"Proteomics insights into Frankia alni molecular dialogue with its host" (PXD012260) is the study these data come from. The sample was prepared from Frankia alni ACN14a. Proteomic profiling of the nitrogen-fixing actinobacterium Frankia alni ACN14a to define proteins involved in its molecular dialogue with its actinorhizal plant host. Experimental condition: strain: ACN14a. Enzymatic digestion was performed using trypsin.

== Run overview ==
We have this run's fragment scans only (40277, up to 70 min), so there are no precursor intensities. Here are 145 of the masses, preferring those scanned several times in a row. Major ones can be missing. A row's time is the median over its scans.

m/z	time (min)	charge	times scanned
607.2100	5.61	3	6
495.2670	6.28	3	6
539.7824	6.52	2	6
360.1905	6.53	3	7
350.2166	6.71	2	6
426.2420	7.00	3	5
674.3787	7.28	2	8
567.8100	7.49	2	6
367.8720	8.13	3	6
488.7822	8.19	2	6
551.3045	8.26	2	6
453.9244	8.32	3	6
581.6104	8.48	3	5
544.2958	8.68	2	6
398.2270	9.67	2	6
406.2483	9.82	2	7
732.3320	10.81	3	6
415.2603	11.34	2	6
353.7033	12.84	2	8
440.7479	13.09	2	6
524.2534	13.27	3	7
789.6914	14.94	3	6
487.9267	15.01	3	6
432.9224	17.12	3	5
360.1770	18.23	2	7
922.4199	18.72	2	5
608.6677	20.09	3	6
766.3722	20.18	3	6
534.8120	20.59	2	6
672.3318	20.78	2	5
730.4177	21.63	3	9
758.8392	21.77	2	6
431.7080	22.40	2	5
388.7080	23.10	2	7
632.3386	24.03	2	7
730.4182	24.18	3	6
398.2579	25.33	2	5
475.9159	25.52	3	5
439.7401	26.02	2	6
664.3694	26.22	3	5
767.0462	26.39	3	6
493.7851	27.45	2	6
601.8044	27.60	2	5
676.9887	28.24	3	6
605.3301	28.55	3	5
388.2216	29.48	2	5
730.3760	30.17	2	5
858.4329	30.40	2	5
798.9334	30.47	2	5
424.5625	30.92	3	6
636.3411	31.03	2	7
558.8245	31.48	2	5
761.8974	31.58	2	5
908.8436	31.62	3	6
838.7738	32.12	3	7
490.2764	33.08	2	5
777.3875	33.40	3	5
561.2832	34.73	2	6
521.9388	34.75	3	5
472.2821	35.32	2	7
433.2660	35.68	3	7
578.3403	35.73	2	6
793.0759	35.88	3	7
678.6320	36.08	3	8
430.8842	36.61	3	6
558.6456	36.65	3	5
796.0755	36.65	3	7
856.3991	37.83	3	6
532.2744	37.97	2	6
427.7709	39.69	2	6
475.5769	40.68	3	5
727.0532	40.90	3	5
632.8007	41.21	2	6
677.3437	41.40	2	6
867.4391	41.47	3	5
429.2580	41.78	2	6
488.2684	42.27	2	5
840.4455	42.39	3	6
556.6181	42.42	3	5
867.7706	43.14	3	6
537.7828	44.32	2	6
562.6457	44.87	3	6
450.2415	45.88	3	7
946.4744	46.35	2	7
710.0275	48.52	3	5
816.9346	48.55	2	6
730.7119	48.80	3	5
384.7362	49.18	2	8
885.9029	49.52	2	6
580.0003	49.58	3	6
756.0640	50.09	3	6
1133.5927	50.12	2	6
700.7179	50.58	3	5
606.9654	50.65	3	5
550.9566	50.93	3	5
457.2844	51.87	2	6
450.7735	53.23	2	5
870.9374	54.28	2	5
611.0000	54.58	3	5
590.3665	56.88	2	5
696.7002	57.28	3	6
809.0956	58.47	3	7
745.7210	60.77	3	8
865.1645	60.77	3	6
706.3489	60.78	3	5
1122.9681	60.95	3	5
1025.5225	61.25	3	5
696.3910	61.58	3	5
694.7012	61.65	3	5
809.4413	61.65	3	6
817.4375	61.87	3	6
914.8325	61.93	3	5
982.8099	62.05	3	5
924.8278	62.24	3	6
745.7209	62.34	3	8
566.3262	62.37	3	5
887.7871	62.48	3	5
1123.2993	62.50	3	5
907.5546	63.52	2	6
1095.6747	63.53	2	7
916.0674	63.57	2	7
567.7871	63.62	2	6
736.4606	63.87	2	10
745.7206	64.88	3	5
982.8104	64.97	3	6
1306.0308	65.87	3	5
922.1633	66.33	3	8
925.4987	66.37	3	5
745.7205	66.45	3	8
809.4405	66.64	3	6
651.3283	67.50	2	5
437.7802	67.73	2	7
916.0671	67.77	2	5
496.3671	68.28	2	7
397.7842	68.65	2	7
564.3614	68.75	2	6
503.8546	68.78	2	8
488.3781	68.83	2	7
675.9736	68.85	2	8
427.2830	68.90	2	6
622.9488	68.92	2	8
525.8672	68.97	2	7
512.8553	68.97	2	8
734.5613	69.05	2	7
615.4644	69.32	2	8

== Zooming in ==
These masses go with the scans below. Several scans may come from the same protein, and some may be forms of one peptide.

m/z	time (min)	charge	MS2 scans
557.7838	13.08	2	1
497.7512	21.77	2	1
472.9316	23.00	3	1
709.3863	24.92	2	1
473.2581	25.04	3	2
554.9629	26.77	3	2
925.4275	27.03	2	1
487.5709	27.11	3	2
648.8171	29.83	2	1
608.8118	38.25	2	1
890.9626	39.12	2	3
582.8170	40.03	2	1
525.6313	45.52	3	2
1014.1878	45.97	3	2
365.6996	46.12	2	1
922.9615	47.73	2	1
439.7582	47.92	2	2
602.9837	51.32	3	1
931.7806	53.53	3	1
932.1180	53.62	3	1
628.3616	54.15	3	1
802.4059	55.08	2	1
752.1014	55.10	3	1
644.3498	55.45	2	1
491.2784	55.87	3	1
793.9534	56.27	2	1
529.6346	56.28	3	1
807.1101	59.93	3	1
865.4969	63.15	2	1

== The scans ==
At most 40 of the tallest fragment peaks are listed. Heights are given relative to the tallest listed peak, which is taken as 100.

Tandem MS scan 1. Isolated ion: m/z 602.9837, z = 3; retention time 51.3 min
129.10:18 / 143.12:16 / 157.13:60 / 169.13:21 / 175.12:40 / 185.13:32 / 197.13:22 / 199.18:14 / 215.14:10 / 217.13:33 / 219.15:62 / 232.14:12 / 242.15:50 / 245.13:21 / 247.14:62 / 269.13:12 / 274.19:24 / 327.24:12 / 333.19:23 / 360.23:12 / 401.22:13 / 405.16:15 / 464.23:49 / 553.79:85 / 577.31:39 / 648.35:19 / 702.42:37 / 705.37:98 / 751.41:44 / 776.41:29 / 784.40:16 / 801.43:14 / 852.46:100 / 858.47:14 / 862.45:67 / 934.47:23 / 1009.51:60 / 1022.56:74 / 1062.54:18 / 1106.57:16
Explained peaks: 175.12 y1, 232.14 y2, 333.19 y3, 464.23 y4, 577.31 y5, 648.35 y6, 705.37 y7, 776.41 y8, 934.47 y10, 1062.54 y12, 247.14 b2, 360.23 b3, 801.43 b9, 784.40 b9-NH3, 219.15 a2, 242.15 int LAG
Best hit: VFLAGNAAGAASAGALMTGR at M+1
Conf.: secure, 99%
Protein: Glycosyl transferase (FRAAL6263, Q0RCD9)

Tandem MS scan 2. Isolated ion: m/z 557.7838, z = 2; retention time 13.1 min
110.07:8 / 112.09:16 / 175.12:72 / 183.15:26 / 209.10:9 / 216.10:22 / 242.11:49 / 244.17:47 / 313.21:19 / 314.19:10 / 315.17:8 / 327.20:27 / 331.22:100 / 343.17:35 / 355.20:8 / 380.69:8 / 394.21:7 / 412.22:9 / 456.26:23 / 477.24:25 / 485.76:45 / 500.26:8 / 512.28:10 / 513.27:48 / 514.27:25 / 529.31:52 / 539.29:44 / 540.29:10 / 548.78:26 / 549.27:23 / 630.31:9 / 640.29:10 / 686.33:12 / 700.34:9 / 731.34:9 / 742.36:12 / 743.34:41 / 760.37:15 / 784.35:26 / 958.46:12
Explained peaks: 175.12 y1, 331.22 y2, 760.37 y7, 380.69 y7²⁺, 485.76 y9²⁺, 514.27 y10²⁺, 242.11 b3, 355.20 b4, 412.22 b5, 784.35 b9, 313.21 y2-H2O, 314.19 y2-NH3, 686.33 y6-NH3, 343.17 y6-H2O²⁺, 742.36 y7-H2O, 743.34 y7-NH3, 477.24 y9-NH3²⁺, 394.21 b5-H2O, 327.20 a4, 548.78 precursor-H2O²⁺, 549.27 precursor-NH3²⁺, 112.09 immonium R-NH3
Best hit: SGPLGGEADRR
Conf.: secure, 99%
Protein: 5-amino-6-(5-phosphoribosylamino)uracil reductase (Riboflavin biosynthesis protein ribD) (ribD, Q0RNX4)

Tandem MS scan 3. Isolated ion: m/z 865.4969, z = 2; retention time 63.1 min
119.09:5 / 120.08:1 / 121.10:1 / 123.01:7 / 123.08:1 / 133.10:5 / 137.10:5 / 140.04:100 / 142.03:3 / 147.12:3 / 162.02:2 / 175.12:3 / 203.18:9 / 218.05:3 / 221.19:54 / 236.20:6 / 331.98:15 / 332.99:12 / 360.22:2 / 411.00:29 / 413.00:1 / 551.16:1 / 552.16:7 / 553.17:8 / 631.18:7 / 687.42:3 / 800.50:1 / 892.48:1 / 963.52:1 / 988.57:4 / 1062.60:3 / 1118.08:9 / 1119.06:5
Explained peaks: no ion series assigned
Best hit: none found

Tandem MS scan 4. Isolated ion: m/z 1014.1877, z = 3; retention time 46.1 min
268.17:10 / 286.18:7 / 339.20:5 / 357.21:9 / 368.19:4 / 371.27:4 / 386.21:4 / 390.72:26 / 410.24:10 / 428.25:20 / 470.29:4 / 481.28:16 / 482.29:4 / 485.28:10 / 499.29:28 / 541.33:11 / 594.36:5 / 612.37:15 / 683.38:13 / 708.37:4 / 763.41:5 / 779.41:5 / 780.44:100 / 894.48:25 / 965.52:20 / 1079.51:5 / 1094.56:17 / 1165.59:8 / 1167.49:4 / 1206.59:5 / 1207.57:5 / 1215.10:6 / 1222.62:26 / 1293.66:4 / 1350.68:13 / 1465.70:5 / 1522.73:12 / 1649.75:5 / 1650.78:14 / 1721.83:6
Explained peaks: 485.28 y5, 683.38 y7, 780.44 y8, 390.72 y8²⁺, 894.48 y9, 965.52 y10, 1094.56 y11, 1165.59 y12, 1222.62 y13, 1293.66 y14, 1350.68 y15, 1465.70 y16, 1522.73 y17, 1650.78 y19, 1721.83 y20, 1215.10 y29²⁺, 286.18 b3, 470.29 b5, 541.33 b6, 612.37 b7, 763.41 y8-NH3, 1206.59 y29-NH3²⁺, 268.17 b3-H2O, 594.36 b7-H2O, 357.21 int TAIA
Best hit: ITAIAAAPASIGGPGAAGAGDGAGAEANPPTGPGVR
Conf.: secure, 98%
Protein: TIGR03089 family protein (FRAAL1224, Q0RRD5)

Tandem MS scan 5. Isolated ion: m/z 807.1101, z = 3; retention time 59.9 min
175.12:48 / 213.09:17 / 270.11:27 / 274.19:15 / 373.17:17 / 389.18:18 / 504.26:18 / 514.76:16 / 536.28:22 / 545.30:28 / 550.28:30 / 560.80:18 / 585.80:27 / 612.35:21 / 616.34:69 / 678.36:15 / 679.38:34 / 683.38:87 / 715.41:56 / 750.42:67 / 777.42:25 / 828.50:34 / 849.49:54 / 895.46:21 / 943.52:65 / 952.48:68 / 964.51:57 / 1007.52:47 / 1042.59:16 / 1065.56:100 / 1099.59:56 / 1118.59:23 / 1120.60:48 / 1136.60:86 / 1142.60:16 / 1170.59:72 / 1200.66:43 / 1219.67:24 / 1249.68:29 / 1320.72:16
Explained peaks: 175.12 y1, 545.30 y4, 616.34 y5, 715.41 y6, 828.50 y7, 943.52 y8, 1042.59 y9, 1200.66 y11, 678.36 b6, 777.42 b7, 1007.52 b9, 504.26 b9²⁺, 1120.60 b10, 560.80 b10²⁺, 1219.67 b11, 1320.72 b12, 373.17 int TGVD
Best hit: LQVEHAVTELVTGVDLVAEQIR
Conf.: secure, 99%
Protein: Biotin-dependent 3-methylcrotonyl-coenzyme A carboxylase alpha1 subunit (accC, Q0RN96)

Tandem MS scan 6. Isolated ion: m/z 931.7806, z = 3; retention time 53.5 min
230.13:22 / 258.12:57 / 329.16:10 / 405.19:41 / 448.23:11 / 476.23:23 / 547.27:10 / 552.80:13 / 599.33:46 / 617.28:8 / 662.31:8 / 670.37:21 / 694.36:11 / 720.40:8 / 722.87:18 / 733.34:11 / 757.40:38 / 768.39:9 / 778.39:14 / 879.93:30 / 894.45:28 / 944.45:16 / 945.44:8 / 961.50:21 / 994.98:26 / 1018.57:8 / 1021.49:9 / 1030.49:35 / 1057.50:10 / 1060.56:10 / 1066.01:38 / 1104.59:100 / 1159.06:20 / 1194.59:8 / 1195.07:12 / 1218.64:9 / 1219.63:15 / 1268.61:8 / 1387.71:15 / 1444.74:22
Explained peaks: 599.33 y7, 670.37 y8, 757.40 y9, 894.45 y10, 1104.59 y12, 552.80 y12²⁺, 1219.63 y13, 1387.71 y15, 694.36 y15²⁺, 1444.74 y16, 722.87 y16²⁺, 879.93 y19²⁺, 944.45 y20²⁺, 994.98 y21²⁺, 1030.49 y22²⁺, 1066.01 y23²⁺, 1159.06 y24²⁺, 258.12 b2, 405.19 b3, 476.23 b4, 662.31 b5, 733.34 b6, 778.39 y17-NH3²⁺, 1021.49 y22-H2O²⁺, 1057.50 y23-NH3²⁺, 230.13 a2, 448.23 a4, 329.16 int AWA
Best hit: WAFAWAATEGEQGPADPLHSAPAGAGAR at M+1
Conf.: secure, 99%
Protein: Biotin-dependent 3-methylcrotonyl-coenzyme A carboxylase alpha1 subunit (accC, Q0RN96)

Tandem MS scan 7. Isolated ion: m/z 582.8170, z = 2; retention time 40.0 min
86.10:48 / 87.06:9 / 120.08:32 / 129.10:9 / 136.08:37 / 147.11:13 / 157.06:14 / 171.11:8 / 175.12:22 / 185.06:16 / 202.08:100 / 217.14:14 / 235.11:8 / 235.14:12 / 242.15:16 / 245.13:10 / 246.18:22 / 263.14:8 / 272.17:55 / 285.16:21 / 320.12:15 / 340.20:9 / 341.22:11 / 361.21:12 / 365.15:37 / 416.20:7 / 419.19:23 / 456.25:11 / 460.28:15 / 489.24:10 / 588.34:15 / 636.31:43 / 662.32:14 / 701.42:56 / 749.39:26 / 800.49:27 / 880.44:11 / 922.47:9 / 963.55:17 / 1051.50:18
Explained peaks: 147.11 y1, 246.18 y2, 361.21 y3, 460.28 y4, 588.34 y5, 701.42 y6, 800.49 y7, 963.55 y8, 202.08 b2, 365.15 b3, 129.10 y1-H2O, 185.06 b2-NH3, 235.14 int YV-CO, 242.15 int IQ, 263.14 int YV, 341.22 int VIQ, 456.25 int IQVD, 86.10 immonium L/I, 87.06 immonium N, 136.08 immonium Y
Best hit: SNYVIQVDVK
Conf.: secure, 99%
Protein: Uncharacterized protein (FRAAL1649, Q0RQ72)

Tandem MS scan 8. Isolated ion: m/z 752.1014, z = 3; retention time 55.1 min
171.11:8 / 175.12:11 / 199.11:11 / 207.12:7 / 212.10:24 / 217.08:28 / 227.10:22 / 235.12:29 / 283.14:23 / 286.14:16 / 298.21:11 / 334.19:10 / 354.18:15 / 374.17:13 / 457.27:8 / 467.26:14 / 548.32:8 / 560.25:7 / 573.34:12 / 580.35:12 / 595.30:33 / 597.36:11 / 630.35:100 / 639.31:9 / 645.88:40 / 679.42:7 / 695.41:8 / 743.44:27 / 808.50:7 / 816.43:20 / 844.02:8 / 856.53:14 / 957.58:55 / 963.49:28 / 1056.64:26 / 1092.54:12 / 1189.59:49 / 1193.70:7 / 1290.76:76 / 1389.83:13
Explained peaks: 175.12 y1, 573.34 y5, 743.44 y7, 856.53 y8, 957.58 y9, 1056.64 y10, 1193.70 y11, 597.36 y11²⁺, 1290.76 y12, 645.88 y12²⁺, 1389.83 y13, 695.41 y13²⁺, 808.50 y15²⁺, 844.02 y16²⁺, 171.11 b2, 286.14 b3, 639.31 b7, 199.11 int PT, 207.12 int PH-CO, 212.10 int PN, 235.12 int PH, 283.14 int PNA, 298.21 int ALI, 334.19 int VPH, 354.18 int PNAA, 467.26 int PNAAL, 548.32 int PHVTL, 580.35 int PNAALI
Best hit: LGDPNAALIVPHVTLLGPTTVR
Conf.: secure, 99%
Protein: Secreted protein putative phosphodiesterase domain (FRAAL1171, Q0RRI6)
Likely co-fragmented peptide: TDVPEFWPGDTLK [z=2] - 217.08 b2, 630.35 y6, 816.43 y7, 963.49 y8, 1092.54 y9, 1189.59 y10

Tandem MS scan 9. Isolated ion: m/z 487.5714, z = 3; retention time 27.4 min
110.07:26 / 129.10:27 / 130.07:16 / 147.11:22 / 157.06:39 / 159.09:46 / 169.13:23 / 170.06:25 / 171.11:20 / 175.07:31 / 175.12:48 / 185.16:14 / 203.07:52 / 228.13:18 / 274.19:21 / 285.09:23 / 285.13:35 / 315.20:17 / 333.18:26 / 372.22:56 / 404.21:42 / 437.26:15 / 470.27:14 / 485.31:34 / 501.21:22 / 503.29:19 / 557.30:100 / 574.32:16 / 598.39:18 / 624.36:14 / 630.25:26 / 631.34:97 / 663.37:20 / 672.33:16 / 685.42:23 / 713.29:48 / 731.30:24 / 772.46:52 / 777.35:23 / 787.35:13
Explained peaks: 147.11 y1, 333.18 y3, 404.21 y4, 503.29 y5, 574.32 y6, 631.34 y7, 285.13 b2, 501.21 b4, 630.25 b5, 731.30 b6, 129.10 y1-H2O, 713.29 b6-H2O, 228.13 int VGA, 110.07 immonium H
Best hit: HFTDETVGAVAGEK
Conf.: secure, 99%
Protein: Glycosyl transferase (FRAAL6263, Q0RCD9)
Likely co-fragmented peptide: SDSSLLGPAK [z=2] - 203.07 b2, 315.20 y3, 372.22 y4, 485.31 y5, 598.39 y6, 685.42 y7, 772.46 y8

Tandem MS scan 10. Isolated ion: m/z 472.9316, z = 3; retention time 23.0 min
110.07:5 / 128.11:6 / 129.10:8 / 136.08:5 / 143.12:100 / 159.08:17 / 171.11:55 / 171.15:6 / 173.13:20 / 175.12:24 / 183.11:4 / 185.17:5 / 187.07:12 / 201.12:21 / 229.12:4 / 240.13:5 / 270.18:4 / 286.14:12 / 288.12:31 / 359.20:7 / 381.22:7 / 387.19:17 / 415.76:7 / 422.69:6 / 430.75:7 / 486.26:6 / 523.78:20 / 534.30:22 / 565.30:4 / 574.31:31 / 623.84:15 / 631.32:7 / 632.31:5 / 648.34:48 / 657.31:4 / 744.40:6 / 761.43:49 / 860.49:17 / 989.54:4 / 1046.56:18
Explained peaks: 175.12 y1, 534.30 y5, 648.34 y6, 761.43 y7, 381.22 y7²⁺, 860.49 y8, 430.75 y8²⁺, 989.54 y9, 1046.56 y10, 523.78 y10²⁺, 574.31 y11²⁺, 623.84 y12²⁺, 171.11 b2, 270.18 b3, 744.40 y7-NH3, 565.30 y11-H2O²⁺, 143.12 a2, 159.08 int TG, 173.13 int VT-CO, 183.11 int VT-H2O, 187.07 int GE, 201.12 int VT, 229.12 int EV, 286.14 int GEV, 288.12 int TGE, 387.19 int VTGE
Best hit: AVVTGEVLNGSSKR
Conf.: secure, 99%
Protein: Uncharacterized protein (FRAAL1649, Q0RQ72)

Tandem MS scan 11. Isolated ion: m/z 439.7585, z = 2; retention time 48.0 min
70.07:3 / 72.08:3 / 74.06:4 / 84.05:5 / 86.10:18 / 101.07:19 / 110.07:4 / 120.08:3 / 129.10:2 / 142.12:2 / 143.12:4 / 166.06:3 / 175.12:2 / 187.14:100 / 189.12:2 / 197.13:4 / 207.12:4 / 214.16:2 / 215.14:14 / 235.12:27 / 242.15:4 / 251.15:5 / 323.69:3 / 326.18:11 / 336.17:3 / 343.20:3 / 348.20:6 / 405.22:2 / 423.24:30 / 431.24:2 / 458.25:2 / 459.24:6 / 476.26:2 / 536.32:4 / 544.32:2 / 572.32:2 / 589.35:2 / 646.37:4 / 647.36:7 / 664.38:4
Explained peaks: 189.12 y2, 326.18 y3, 423.24 y4, 536.32 y5, 664.38 y6, 215.14 b2, 343.20 b3, 405.22 y4-H2O, 647.36 y6-NH3, 197.13 b2-H2O, 74.06 a1, 187.14 a2, 207.12 int PH-CO, 214.16 int LQ-CO, 235.12 int PH, 242.15 int LQ, 251.15 int HL, 348.20 int LPH, 476.26 int QLPH, 70.07 immonium P, 84.05 immonium Q-NH3, 86.10 immonium L/I, 101.07 immonium Q, 110.07 immonium H
Best hit: TLQLPHLG
Conf.: secure, 99%
Protein: TIGR03089 family protein (FRAAL1224, Q0RRD5)

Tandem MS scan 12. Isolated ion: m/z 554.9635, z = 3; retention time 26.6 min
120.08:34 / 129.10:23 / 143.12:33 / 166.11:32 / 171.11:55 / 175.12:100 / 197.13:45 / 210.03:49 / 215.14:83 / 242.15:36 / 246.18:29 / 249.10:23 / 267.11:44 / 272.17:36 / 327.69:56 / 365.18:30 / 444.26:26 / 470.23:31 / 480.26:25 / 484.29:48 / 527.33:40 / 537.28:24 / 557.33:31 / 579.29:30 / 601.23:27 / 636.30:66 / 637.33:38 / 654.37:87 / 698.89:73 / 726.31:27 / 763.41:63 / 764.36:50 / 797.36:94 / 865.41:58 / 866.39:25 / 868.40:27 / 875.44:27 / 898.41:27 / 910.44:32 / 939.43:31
Explained peaks: 175.12 y1, 166.11 y2²⁺, 654.37 y5, 327.69 y5²⁺, 698.89 y12²⁺, 763.41 y13²⁺, 267.11 b2, 601.23 b5, 797.36 b7, 910.44 b8, 249.10 b2-H2O, 480.26 int PPER
Best hit: HENYGPVIVPPERR
Conf.: secure, 99%
Protein: 5-amino-6-(5-phosphoribosylamino)uracil reductase (Riboflavin biosynthesis protein ribD) (ribD, Q0RNX4)

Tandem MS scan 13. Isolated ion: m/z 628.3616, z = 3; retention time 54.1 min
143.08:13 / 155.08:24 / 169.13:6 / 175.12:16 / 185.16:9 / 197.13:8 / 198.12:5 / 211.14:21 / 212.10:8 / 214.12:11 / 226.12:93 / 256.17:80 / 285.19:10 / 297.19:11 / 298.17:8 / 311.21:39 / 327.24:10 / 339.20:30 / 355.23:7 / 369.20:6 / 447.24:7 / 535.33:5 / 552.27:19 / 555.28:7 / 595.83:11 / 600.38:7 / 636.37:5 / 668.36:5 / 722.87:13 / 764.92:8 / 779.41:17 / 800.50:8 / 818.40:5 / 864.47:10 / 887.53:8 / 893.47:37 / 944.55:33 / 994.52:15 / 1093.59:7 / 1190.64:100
Explained peaks: 175.12 y1, 369.20 y3, 555.28 y4, 668.36 y5, 893.47 y7, 447.24 y7²⁺, 994.52 y8, 1093.59 y9, 1190.64 y10, 595.83 y10²⁺, 764.92 y14²⁺, 143.08 b2, 256.17 b3, 355.23 b4, 327.24 a4, 155.08 int PG, 169.13 int VP-CO, 197.13 int VP, 198.12 int PQ-CO, 211.14 int LP, 226.12 int PQ, 298.17 int PVT, 339.20 int PQL, 535.33 int PGALPV, 636.37 int PVTPQL
Best hit: AALVPGALPVTPQLWGHR
Conf.: secure, 99%
Protein: Glycosyl transferase (FRAAL6263, Q0RCD9)

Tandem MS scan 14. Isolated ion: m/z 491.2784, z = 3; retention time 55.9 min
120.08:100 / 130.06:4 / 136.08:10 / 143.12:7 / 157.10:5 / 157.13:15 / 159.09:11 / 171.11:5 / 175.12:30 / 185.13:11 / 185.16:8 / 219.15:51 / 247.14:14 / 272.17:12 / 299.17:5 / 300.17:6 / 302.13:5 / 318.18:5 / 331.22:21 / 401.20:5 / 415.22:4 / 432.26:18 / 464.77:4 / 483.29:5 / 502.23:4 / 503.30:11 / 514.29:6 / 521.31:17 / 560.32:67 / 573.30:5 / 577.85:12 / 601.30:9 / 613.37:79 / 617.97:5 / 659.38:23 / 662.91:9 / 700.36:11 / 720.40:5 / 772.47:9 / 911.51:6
Explained peaks: 175.12 y1, 432.26 y4, 503.30 y5, 560.32 y6, 659.38 y7, 772.47 y8, 300.17 b2, 502.23 b4, 601.30 b5, 700.36 b6, 272.17 a2, 573.30 a5, 302.13 int SDV, 401.20 int SDVV, 415.22 int LSDV, 159.09 immonium W
Best hit: WLSDVVLVGAGTVR
Conf.: secure, 99%
Protein: 5-amino-6-(5-phosphoribosylamino)uracil reductase (Riboflavin biosynthesis protein ribD) (ribD, Q0RNX4)

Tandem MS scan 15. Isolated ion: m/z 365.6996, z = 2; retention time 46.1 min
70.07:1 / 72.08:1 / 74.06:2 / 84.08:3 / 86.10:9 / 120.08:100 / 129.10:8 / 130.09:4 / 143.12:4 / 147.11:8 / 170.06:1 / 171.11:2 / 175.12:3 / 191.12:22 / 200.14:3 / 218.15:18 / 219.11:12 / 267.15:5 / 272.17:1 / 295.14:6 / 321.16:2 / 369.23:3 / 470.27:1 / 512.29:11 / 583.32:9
Explained peaks: no ion series assigned
Best hit: no peptide assigned

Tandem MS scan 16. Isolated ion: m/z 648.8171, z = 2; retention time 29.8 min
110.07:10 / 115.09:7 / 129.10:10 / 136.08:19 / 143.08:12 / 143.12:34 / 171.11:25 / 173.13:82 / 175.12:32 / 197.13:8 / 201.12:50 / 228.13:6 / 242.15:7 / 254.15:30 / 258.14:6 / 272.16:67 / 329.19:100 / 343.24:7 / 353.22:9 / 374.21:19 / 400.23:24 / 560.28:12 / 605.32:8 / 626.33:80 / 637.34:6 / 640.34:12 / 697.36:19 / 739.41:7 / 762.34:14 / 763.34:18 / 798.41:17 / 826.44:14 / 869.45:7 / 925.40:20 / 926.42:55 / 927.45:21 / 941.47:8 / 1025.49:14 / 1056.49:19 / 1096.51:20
Explained peaks: 175.12 y1, 374.21 y4, 560.28 y6, 762.34 y8, 925.40 y9, 201.12 b2, 272.16 b3, 254.15 b3-H2O, 353.22 b4-H2O, 173.13 a2, 136.08 immonium Y, 763.34 y8 13C
Best hit: SIAVYSDADAGAR at M+1
Conf.: secure, 99%
Protein: Biotin-dependent 3-methylcrotonyl-coenzyme A carboxylase alpha1 subunit (accC, Q0RN96)

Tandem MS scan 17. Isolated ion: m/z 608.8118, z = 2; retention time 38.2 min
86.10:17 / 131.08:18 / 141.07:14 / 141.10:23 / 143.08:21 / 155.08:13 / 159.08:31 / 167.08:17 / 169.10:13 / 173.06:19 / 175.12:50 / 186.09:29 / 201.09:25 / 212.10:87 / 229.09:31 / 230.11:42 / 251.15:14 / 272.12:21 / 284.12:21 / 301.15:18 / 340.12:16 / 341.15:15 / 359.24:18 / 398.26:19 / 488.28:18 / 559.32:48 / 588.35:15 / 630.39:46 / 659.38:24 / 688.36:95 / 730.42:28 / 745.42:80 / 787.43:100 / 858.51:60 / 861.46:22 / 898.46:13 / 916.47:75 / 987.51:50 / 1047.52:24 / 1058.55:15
Explained peaks: 175.12 y1, 588.35 y6, 659.38 y7, 730.42 y8, 861.46 y9, 1047.52 y11, 169.10 b2, 141.10 a2, 86.10 immonium L/I
Best hit: APGEMAAALASAR at M+1
Conf.: secure, 99%
Protein: Biotin-dependent 3-methylcrotonyl-coenzyme A carboxylase alpha1 subunit (accC, Q0RN96)

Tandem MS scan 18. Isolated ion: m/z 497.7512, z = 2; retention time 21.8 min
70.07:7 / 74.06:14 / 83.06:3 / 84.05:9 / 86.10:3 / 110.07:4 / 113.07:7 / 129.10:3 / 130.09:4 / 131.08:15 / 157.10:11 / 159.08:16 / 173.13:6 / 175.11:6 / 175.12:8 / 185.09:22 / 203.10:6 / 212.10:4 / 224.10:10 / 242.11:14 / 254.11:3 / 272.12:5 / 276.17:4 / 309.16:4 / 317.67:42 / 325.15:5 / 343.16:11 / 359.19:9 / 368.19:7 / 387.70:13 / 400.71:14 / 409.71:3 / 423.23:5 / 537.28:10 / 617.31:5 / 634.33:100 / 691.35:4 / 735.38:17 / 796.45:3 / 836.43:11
Explained peaks: 175.12 y1, 276.17 y2, 423.23 y3, 537.28 y4, 634.33 y5, 317.67 y5²⁺, 735.38 y6, 368.19 y6²⁺, 836.43 y7, 159.08 b2, 617.31 y5-NH3, 309.16 y5-NH3²⁺, 359.19 y6-H2O²⁺, 409.71 y7-H2O²⁺, 242.11 b3-H2O, 343.16 b4-H2O, 131.08 a2, 175.11 int TT-CO, 185.09 int TT-H2O, 203.10 int TT, 212.10 int PN, 70.07 immonium P, 74.06 immonium T
Best hit: ASTTPNFTR
Conf.: secure, 99%
Protein: N-acetylmuramoyl-L-alanine amidase (Autolysin) (FRAAL6657, Q0RBA6)

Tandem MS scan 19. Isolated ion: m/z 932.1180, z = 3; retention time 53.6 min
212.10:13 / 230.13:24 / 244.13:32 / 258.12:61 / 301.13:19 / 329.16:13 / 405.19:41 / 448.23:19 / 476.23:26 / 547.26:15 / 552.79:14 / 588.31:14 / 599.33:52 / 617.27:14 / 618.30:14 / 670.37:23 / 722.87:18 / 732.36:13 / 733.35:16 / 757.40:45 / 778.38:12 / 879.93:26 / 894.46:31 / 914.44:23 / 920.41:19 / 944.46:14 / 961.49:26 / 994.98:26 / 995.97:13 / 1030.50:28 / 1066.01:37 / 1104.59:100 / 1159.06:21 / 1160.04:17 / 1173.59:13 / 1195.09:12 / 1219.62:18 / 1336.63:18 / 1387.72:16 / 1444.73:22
Explained peaks: 599.33 y7, 670.37 y8, 757.40 y9, 894.46 y10, 1104.59 y12, 552.79 y12²⁺, 1219.62 y13, 1387.72 y15, 1444.73 y16, 722.87 y16²⁺, 879.93 y19²⁺, 944.46 y20²⁺, 994.98 y21²⁺, 1030.50 y22²⁺, 1066.01 y23²⁺, 1159.06 y24²⁺, 258.12 b2, 405.19 b3, 476.23 b4, 733.35 b6, 778.38 y17-NH3²⁺, 230.13 a2, 448.23 a4, 244.13 int AAT
Best hit: WAFAWAATEGEQGPADPLHSAPAGAGAR at M+2
Conf.: secure, 99%
Protein: Biotin-dependent 3-methylcrotonyl-coenzyme A carboxylase alpha1 subunit (accC, Q0RN96)

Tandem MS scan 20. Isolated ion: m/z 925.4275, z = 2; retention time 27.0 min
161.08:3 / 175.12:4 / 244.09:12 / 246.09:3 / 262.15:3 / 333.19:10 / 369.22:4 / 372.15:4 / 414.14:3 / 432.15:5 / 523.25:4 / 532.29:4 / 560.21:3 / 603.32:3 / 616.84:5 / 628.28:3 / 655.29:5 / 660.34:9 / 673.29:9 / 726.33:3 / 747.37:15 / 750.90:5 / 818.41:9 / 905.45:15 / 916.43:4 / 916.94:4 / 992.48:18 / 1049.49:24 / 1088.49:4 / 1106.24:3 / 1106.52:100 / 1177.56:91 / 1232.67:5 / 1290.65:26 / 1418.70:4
Explained peaks: 175.12 y1, 262.15 y2, 333.19 y3, 532.29 y5, 603.32 y6, 660.34 y7, 747.37 y8, 818.41 y9, 905.45 y10, 992.48 y11, 1049.49 y12, 1106.52 y13, 1177.56 y14, 1290.65 y15, 1418.70 y16, 246.09 b3, 432.15 b5, 560.21 b6, 673.29 b7, 1088.49 y13-H2O, 414.14 b5-H2O, 655.29 b7-H2O, 726.33 b8-H2O, 161.08 a2, 916.43 precursor-H2O²⁺, 244.09 int DQ, 372.15 int GADQ
Best hit: GMGADQLAGGSSASGAAQASR
Conf.: secure, 99%
Protein: N-acetylmuramoyl-L-alanine amidase (Autolysin) (FRAAL6657, Q0RBA6)

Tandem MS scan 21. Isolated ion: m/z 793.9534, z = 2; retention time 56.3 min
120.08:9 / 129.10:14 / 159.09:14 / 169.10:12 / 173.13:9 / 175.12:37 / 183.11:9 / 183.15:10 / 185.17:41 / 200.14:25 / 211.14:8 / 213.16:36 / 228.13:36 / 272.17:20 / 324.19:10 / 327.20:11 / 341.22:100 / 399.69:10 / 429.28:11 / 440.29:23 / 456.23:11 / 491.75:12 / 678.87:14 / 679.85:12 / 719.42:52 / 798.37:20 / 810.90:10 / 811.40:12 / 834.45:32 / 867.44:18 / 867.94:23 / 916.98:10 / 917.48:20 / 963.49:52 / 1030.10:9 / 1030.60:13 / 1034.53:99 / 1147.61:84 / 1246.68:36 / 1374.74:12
Explained peaks: 175.12 y1, 719.42 y6, 834.45 y7, 963.49 y8, 1034.53 y9, 1147.61 y10, 1246.68 y11, 1374.74 y12, 213.16 b2, 341.22 b3, 440.29 b4, 678.87 y12-H2O²⁺, 324.19 b3-NH3, 185.17 a2, 200.14 int VQ-CO, 228.13 int VQ, 327.20 int VQV, 120.08 immonium F
Best hit: LVQVLAEDGNLFLR
Conf.: probable, 90%
Protein: 5-amino-6-(5-phosphoribosylamino)uracil reductase (Riboflavin biosynthesis protein ribD) (ribD, Q0RNX4)

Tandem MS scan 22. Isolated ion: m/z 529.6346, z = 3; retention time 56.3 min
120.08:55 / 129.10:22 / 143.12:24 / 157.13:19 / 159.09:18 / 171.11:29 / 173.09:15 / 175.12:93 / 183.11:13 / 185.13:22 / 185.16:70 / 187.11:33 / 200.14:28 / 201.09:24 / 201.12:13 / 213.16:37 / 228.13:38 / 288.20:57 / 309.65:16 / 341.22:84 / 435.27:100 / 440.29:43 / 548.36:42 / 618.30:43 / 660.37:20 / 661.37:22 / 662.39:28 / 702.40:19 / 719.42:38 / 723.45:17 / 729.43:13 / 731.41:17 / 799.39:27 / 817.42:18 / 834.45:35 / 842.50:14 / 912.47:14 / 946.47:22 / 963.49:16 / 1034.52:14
The same neutral mass as scan 21, in a different charge state and at about the same time. Shared peaks include that scan's b2, b3, b4, y1, y6, y7, y8 and y9.
Explained peaks: 175.12 y1, 288.20 y2, 435.27 y3, 548.36 y4, 662.39 y5, 719.42 y6, 834.45 y7, 963.49 y8, 1034.52 y9, 213.16 b2, 341.22 b3, 440.29 b4, 702.40 y6-NH3, 817.42 y7-NH3, 946.47 y8-NH3, 185.16 a2, 157.13 int LA-CO, 173.09 int AE-CO, 185.13 int LA, 200.14 int VQ-CO, 201.09 int AE, 228.13 int VQ, 120.08 immonium F
Best hit: LVQVLAEDGNLFLR
Conf.: secure, 99%
Protein: 5-amino-6-(5-phosphoribosylamino)uracil reductase (Riboflavin biosynthesis protein ribD) (ribD, Q0RNX4)

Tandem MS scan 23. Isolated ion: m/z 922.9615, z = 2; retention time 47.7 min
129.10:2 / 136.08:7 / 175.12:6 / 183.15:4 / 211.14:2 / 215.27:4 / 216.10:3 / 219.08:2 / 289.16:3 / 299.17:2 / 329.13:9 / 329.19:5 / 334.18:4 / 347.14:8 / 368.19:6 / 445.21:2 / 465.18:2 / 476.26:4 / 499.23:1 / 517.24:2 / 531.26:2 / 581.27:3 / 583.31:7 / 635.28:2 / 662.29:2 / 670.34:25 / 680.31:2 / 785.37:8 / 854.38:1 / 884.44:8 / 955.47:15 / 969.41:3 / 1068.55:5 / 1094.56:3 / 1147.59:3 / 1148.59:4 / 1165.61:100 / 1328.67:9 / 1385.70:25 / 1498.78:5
Explained peaks: 175.12 y1, 476.26 y4, 670.34 y6, 785.37 y7, 884.44 y8, 955.47 y9, 1068.55 y10, 1165.61 y11, 583.31 y11²⁺, 1328.67 y12, 1385.70 y13, 1498.78 y14, 219.08 b2, 347.14 b3, 517.24 b5, 680.31 b6, 1147.59 y11-H2O, 1148.59 y11-NH3, 329.13 b3-H2O, 499.23 b5-H2O, 662.29 b6-H2O, 183.15 int PI-CO, 211.14 int PI, 216.10 int SQ, 299.17 int QLG, 334.18 int LGY, 136.08 immonium Y
Best hit: MSQLGYPIAVDGHFGPR
Conf.: secure, 99%
Protein: N-acetylmuramoyl-L-alanine amidase (Autolysin) (FRAAL6657, Q0RBA6)

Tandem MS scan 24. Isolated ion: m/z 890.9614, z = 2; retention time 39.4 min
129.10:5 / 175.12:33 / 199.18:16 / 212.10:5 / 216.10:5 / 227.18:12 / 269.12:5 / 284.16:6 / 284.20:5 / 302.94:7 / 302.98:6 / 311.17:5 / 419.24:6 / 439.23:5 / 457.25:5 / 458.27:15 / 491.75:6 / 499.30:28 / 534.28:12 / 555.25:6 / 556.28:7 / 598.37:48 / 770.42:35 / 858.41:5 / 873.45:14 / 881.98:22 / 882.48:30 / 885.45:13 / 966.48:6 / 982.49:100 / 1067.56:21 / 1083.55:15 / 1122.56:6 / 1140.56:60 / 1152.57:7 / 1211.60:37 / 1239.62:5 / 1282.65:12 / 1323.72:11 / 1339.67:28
Explained peaks: 175.12 y1, 499.30 y5, 598.37 y6, 770.42 y8, 885.45 y9, 982.49 y10, 491.75 y10²⁺, 1083.55 y11, 1140.56 y12, 1211.60 y13, 1339.67 y15, 227.18 b2, 284.20 b3, 1122.56 y12-H2O, 199.18 a2, 216.10 int GSA
Best hit: LLGSAGAAGTPDGDVPAGVR
Conf.: secure, 99%
Protein: TIGR03089 family protein (FRAAL1224, Q0RRD5)

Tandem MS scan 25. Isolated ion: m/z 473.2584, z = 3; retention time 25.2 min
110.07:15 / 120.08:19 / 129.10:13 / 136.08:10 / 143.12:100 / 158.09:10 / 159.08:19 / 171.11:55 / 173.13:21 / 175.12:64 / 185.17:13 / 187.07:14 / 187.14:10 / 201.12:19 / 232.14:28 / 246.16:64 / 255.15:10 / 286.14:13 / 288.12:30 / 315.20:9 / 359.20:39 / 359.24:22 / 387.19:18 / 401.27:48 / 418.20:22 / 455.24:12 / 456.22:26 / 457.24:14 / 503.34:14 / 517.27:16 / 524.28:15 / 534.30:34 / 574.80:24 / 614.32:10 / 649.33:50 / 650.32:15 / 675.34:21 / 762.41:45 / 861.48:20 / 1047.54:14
Against scan 10, the neutral mass is about 0.98 Da heavier. Recurring here: scan 10's b2, y1 and y5. Shifted by that mass, divided by the ion's charge: that scan's y6 to 649.33, y7 to 762.41, y8 to 861.48, y10 to 1047.54, y10²⁺ to 524.28.
Explained peaks: 175.12 y1, 534.30 y5, 649.33 y6, 762.41 y7, 861.48 y8, 1047.54 y10, 524.28 y10²⁺, 574.80 y11²⁺, 171.11 b2, 158.09 y1-NH3, 517.27 y5-NH3, 143.12 a2, 159.08 int TG, 173.13 int VT-CO, 187.07 int GE, 201.12 int VT, 286.14 int GEV, 288.12 int TGE, 387.19 int VTGE
Best hit: AVVTGEVLN(deam)GSSKR
Conf.: secure, 99%
Protein: Uncharacterized protein (FRAAL1649, Q0RQ72)

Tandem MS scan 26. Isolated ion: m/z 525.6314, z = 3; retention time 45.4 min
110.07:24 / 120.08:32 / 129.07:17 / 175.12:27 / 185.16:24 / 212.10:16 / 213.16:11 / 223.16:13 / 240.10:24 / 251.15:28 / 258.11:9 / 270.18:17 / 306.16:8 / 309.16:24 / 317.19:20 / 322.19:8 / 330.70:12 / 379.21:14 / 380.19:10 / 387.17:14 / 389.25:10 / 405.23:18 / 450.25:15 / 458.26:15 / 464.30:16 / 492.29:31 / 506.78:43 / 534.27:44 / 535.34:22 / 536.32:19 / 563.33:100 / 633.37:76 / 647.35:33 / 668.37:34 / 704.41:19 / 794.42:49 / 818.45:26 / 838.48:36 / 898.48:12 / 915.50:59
Explained peaks: 175.12 y1, 389.25 y3, 536.32 y4, 633.37 y5, 317.19 y5²⁺, 704.41 y6, 818.45 y7, 915.50 y8, 458.26 y8²⁺, 506.78 y9²⁺, 251.15 b2, 322.19 b3, 379.21 b4, 492.29 b5, 563.33 b6, 330.70 b7²⁺, 898.48 y8-NH3, 223.16 a2, 464.30 a5, 535.34 a6, 129.07 int AG, 212.10 int PN, 309.16 int PPN, 380.19 int APPN, 110.07 immonium H, 120.08 immonium F
Best hit: HLAGIAPPNAPFTIR
Conf.: secure, 99%
Protein: Secreted protein putative phosphodiesterase domain (FRAAL1171, Q0RRI6)
Likely co-fragmented peptide: EQFLEVMR [z=2] - 258.11 b2, 306.16 y2, 405.23 y3, 534.27 y4, 647.35 y5, 794.42 y6

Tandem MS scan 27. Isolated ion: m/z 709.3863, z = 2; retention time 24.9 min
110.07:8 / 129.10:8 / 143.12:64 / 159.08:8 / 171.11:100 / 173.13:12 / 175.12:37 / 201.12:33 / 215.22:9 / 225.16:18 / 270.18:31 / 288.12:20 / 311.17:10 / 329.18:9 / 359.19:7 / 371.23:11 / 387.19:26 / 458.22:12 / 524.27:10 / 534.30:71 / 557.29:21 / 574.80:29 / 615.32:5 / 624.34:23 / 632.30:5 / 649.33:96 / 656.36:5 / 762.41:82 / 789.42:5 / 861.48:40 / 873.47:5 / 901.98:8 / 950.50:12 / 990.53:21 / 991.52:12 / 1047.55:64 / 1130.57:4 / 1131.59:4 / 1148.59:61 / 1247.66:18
Same neutral mass as scan 25, in a different charge state and at about the same time. Shared peaks include scan 25's y1, y5, y6, y7, y8, y10, y10²⁺ and y11²⁺.
Explained peaks: 175.12 y1, 534.30 y5, 649.33 y6, 762.41 y7, 861.48 y8, 990.53 y9, 1047.55 y10, 524.27 y10²⁺, 1148.59 y11, 574.80 y11²⁺, 1247.66 y12, 624.34 y12²⁺, 171.11 b2, 270.18 b3, 371.23 b4, 557.29 b6, 656.36 b7, 632.30 y6-NH3, 1130.57 y11-H2O, 615.32 y12-H2O²⁺, 143.12 a2, 159.08 int TG, 173.13 int VT-CO, 201.12 int VT, 288.12 int TGE, 387.19 int VTGE
Best hit: AVVTGEVLN(deam)GSSKR
Conf.: secure, 99%
Protein: Uncharacterized protein (FRAAL1649, Q0RQ72)

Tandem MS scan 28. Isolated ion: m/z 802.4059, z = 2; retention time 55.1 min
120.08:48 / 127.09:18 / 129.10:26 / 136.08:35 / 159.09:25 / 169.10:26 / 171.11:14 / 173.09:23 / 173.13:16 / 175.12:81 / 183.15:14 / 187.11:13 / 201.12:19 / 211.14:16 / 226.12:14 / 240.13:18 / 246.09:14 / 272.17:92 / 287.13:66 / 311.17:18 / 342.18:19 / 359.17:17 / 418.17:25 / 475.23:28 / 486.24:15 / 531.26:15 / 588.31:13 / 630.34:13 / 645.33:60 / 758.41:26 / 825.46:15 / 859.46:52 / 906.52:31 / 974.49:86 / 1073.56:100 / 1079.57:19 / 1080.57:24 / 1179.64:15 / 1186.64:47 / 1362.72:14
Explained peaks: 175.12 y1, 475.23 y5, 588.31 y6, 645.33 y7, 758.41 y8, 859.46 y9, 974.49 y10, 1073.56 y11, 1186.64 y12, 173.09 b2, 287.13 b3, 418.17 b4, 531.26 b5, 171.11 int LG, 246.09 int NM, 359.17 int NML
Best hit: TANMLVDTLGLGAGDR
Conf.: secure, 99%
Protein: TIGR03089 family protein (FRAAL1224, Q0RRD5)

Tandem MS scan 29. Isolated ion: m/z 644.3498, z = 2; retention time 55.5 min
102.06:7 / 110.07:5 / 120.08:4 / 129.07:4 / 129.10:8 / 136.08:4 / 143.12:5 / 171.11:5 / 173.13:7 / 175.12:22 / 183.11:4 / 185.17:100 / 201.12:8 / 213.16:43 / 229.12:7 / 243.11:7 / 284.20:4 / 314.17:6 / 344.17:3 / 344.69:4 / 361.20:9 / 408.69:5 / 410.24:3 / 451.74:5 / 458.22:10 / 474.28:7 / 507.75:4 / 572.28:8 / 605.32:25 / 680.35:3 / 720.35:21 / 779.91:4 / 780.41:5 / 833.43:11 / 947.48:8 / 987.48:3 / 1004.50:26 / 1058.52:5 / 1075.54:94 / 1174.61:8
Explained peaks: 175.12 y1, 361.20 y2, 474.28 y3, 605.32 y4, 720.35 y5, 833.43 y6, 947.48 y7, 1004.50 y8, 1075.54 y9, 1174.61 y10, 213.16 b2, 284.20 b3, 344.17 y2-NH3, 987.48 y8-NH3, 1058.52 y9-NH3, 185.17 a2, 129.07 int AG, 143.12 int VA-CO, 171.11 int VA, 201.12 int LD-CO, 229.12 int LD, 243.11 int AGN
Best hit: IVAGNLDMLWR
Conf.: secure, 99%
Protein: Glycosyl transferase (FRAAL6263, Q0RCD9)

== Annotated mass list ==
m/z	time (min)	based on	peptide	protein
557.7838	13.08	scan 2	SGPLGGEADRR	ribD
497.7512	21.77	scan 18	ASTTPNFTR	N-acetylmuramoyl-L-alanine amidase (Autolysin) (Q0RBA6)
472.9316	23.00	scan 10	AVVTGEVLNGSSKR	Uncharacterized protein (Q0RQ72)
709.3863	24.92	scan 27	AVVTGEVLN(deam)GSSKR	Uncharacterized protein (Q0RQ72)
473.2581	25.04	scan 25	AVVTGEVLN(deam)GSSKR	Uncharacterized protein (Q0RQ72)
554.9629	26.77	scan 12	HENYGPVIVPPERR	ribD
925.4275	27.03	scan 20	GMGADQLAGGSSASGAAQASR	N-acetylmuramoyl-L-alanine amidase (Autolysin) (Q0RBA6)
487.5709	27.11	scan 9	HFTDETVGAVAGEK	Glycosyl transferase (Q0RCD9)
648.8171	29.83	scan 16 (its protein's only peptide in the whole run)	SIAVYSDADAGAR at M+1	accC (rests on one peptide)
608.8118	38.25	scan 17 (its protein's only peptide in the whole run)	APGEMAAALASAR at M+1	accC (rests on one peptide)
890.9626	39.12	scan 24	LLGSAGAAGTPDGDVPAGVR	TIGR03089 family protein (Q0RRD5)
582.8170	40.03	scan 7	SNYVIQVDVK	Uncharacterized protein (Q0RQ72)
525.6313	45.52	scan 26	HLAGIAPPNAPFTIR	Secreted protein putative phosphodiesterase domain (Q0RRI6)
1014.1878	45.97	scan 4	ITAIAAAPASIGGPGAAGAGDGAGAEANPPTGPGVR	TIGR03089 family protein (Q0RRD5)
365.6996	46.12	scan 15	no label	-
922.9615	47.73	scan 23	MSQLGYPIAVDGHFGPR	N-acetylmuramoyl-L-alanine amidase (Autolysin) (Q0RBA6)
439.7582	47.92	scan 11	TLQLPHLG	TIGR03089 family protein (Q0RRD5)
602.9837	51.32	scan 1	VFLAGNAAGAASAGALMTGR at M+1	Glycosyl transferase (Q0RCD9)
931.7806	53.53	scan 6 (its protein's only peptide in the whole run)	WAFAWAATEGEQGPADPLHSAPAGAGAR at M+1	accC (rests on one peptide)
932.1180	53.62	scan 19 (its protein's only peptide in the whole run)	WAFAWAATEGEQGPADPLHSAPAGAGAR at M+2	accC (rests on one peptide)
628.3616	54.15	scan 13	AALVPGALPVTPQLWGHR	Glycosyl transferase (Q0RCD9)
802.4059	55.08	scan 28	TANMLVDTLGLGAGDR	TIGR03089 family protein (Q0RRD5)
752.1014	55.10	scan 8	LGDPNAALIVPHVTLLGPTTVR	Secreted protein putative phosphodiesterase domain (Q0RRI6)
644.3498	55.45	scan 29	IVAGNLDMLWR	Glycosyl transferase (Q0RCD9)
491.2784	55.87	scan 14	WLSDVVLVGAGTVR	ribD
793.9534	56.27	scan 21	LVQVLAEDGNLFLR	ribD
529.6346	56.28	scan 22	LVQVLAEDGNLFLR	ribD
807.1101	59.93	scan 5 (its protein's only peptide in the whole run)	LQVEHAVTELVTGVDLVAEQIR	accC (rests on one peptide)
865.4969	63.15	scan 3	no label	-

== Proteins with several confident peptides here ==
- Scans 1, 9, 13 and 29: 4 peptides of Glycosyl transferase (FRAAL6263, Q0RCD9). These scans cover residues 148-161, 256-266, 269-286 and 316-335 of its 415 residues.
- Scans 2, 12, 14, 21 and 22: 4 peptides of 5-amino-6-(5-phosphoribosylamino)uracil reductase (Riboflavin biosynthesis protein ribD) (ribD, Q0RNX4). These scans cover residues 88-98, 105-132 and 266-279 of its 282 residues.
- Scans 4, 11, 24 and 28: 4 peptides of TIGR03089 family protein (FRAAL1224, Q0RRD5). These scans cover residues 14-33, 77-92 and 270-313 of its 313 residues.
- Scans 5, 6, 16, 17 and 19: 4 peptides of Biotin-dependent 3-methylcrotonyl-coenzyme A carboxylase alpha1 subunit (accC, Q0RN96). These scans cover residues 68-80, 213-225, 335-356 and 760-787 of its 912 residues.
- Scans 7, 10, 25 and 27: 2 peptides of Uncharacterized protein (FRAAL1649, Q0RQ72). These scans cover residues 32-55 of its 107 residues.
- Scans 8 and 26: 2 peptides of Secreted protein putative phosphodiesterase domain (FRAAL1171, Q0RRI6). These scans cover residues 39-60 and 70-84 of its 205 residues.
- Scans 18, 20 and 23: 3 peptides of N-acetylmuramoyl-L-alanine amidase (Autolysin) (FRAAL6657, Q0RBA6). These scans cover residues 125-145, 158-166 and 187-203 of its 233 residues.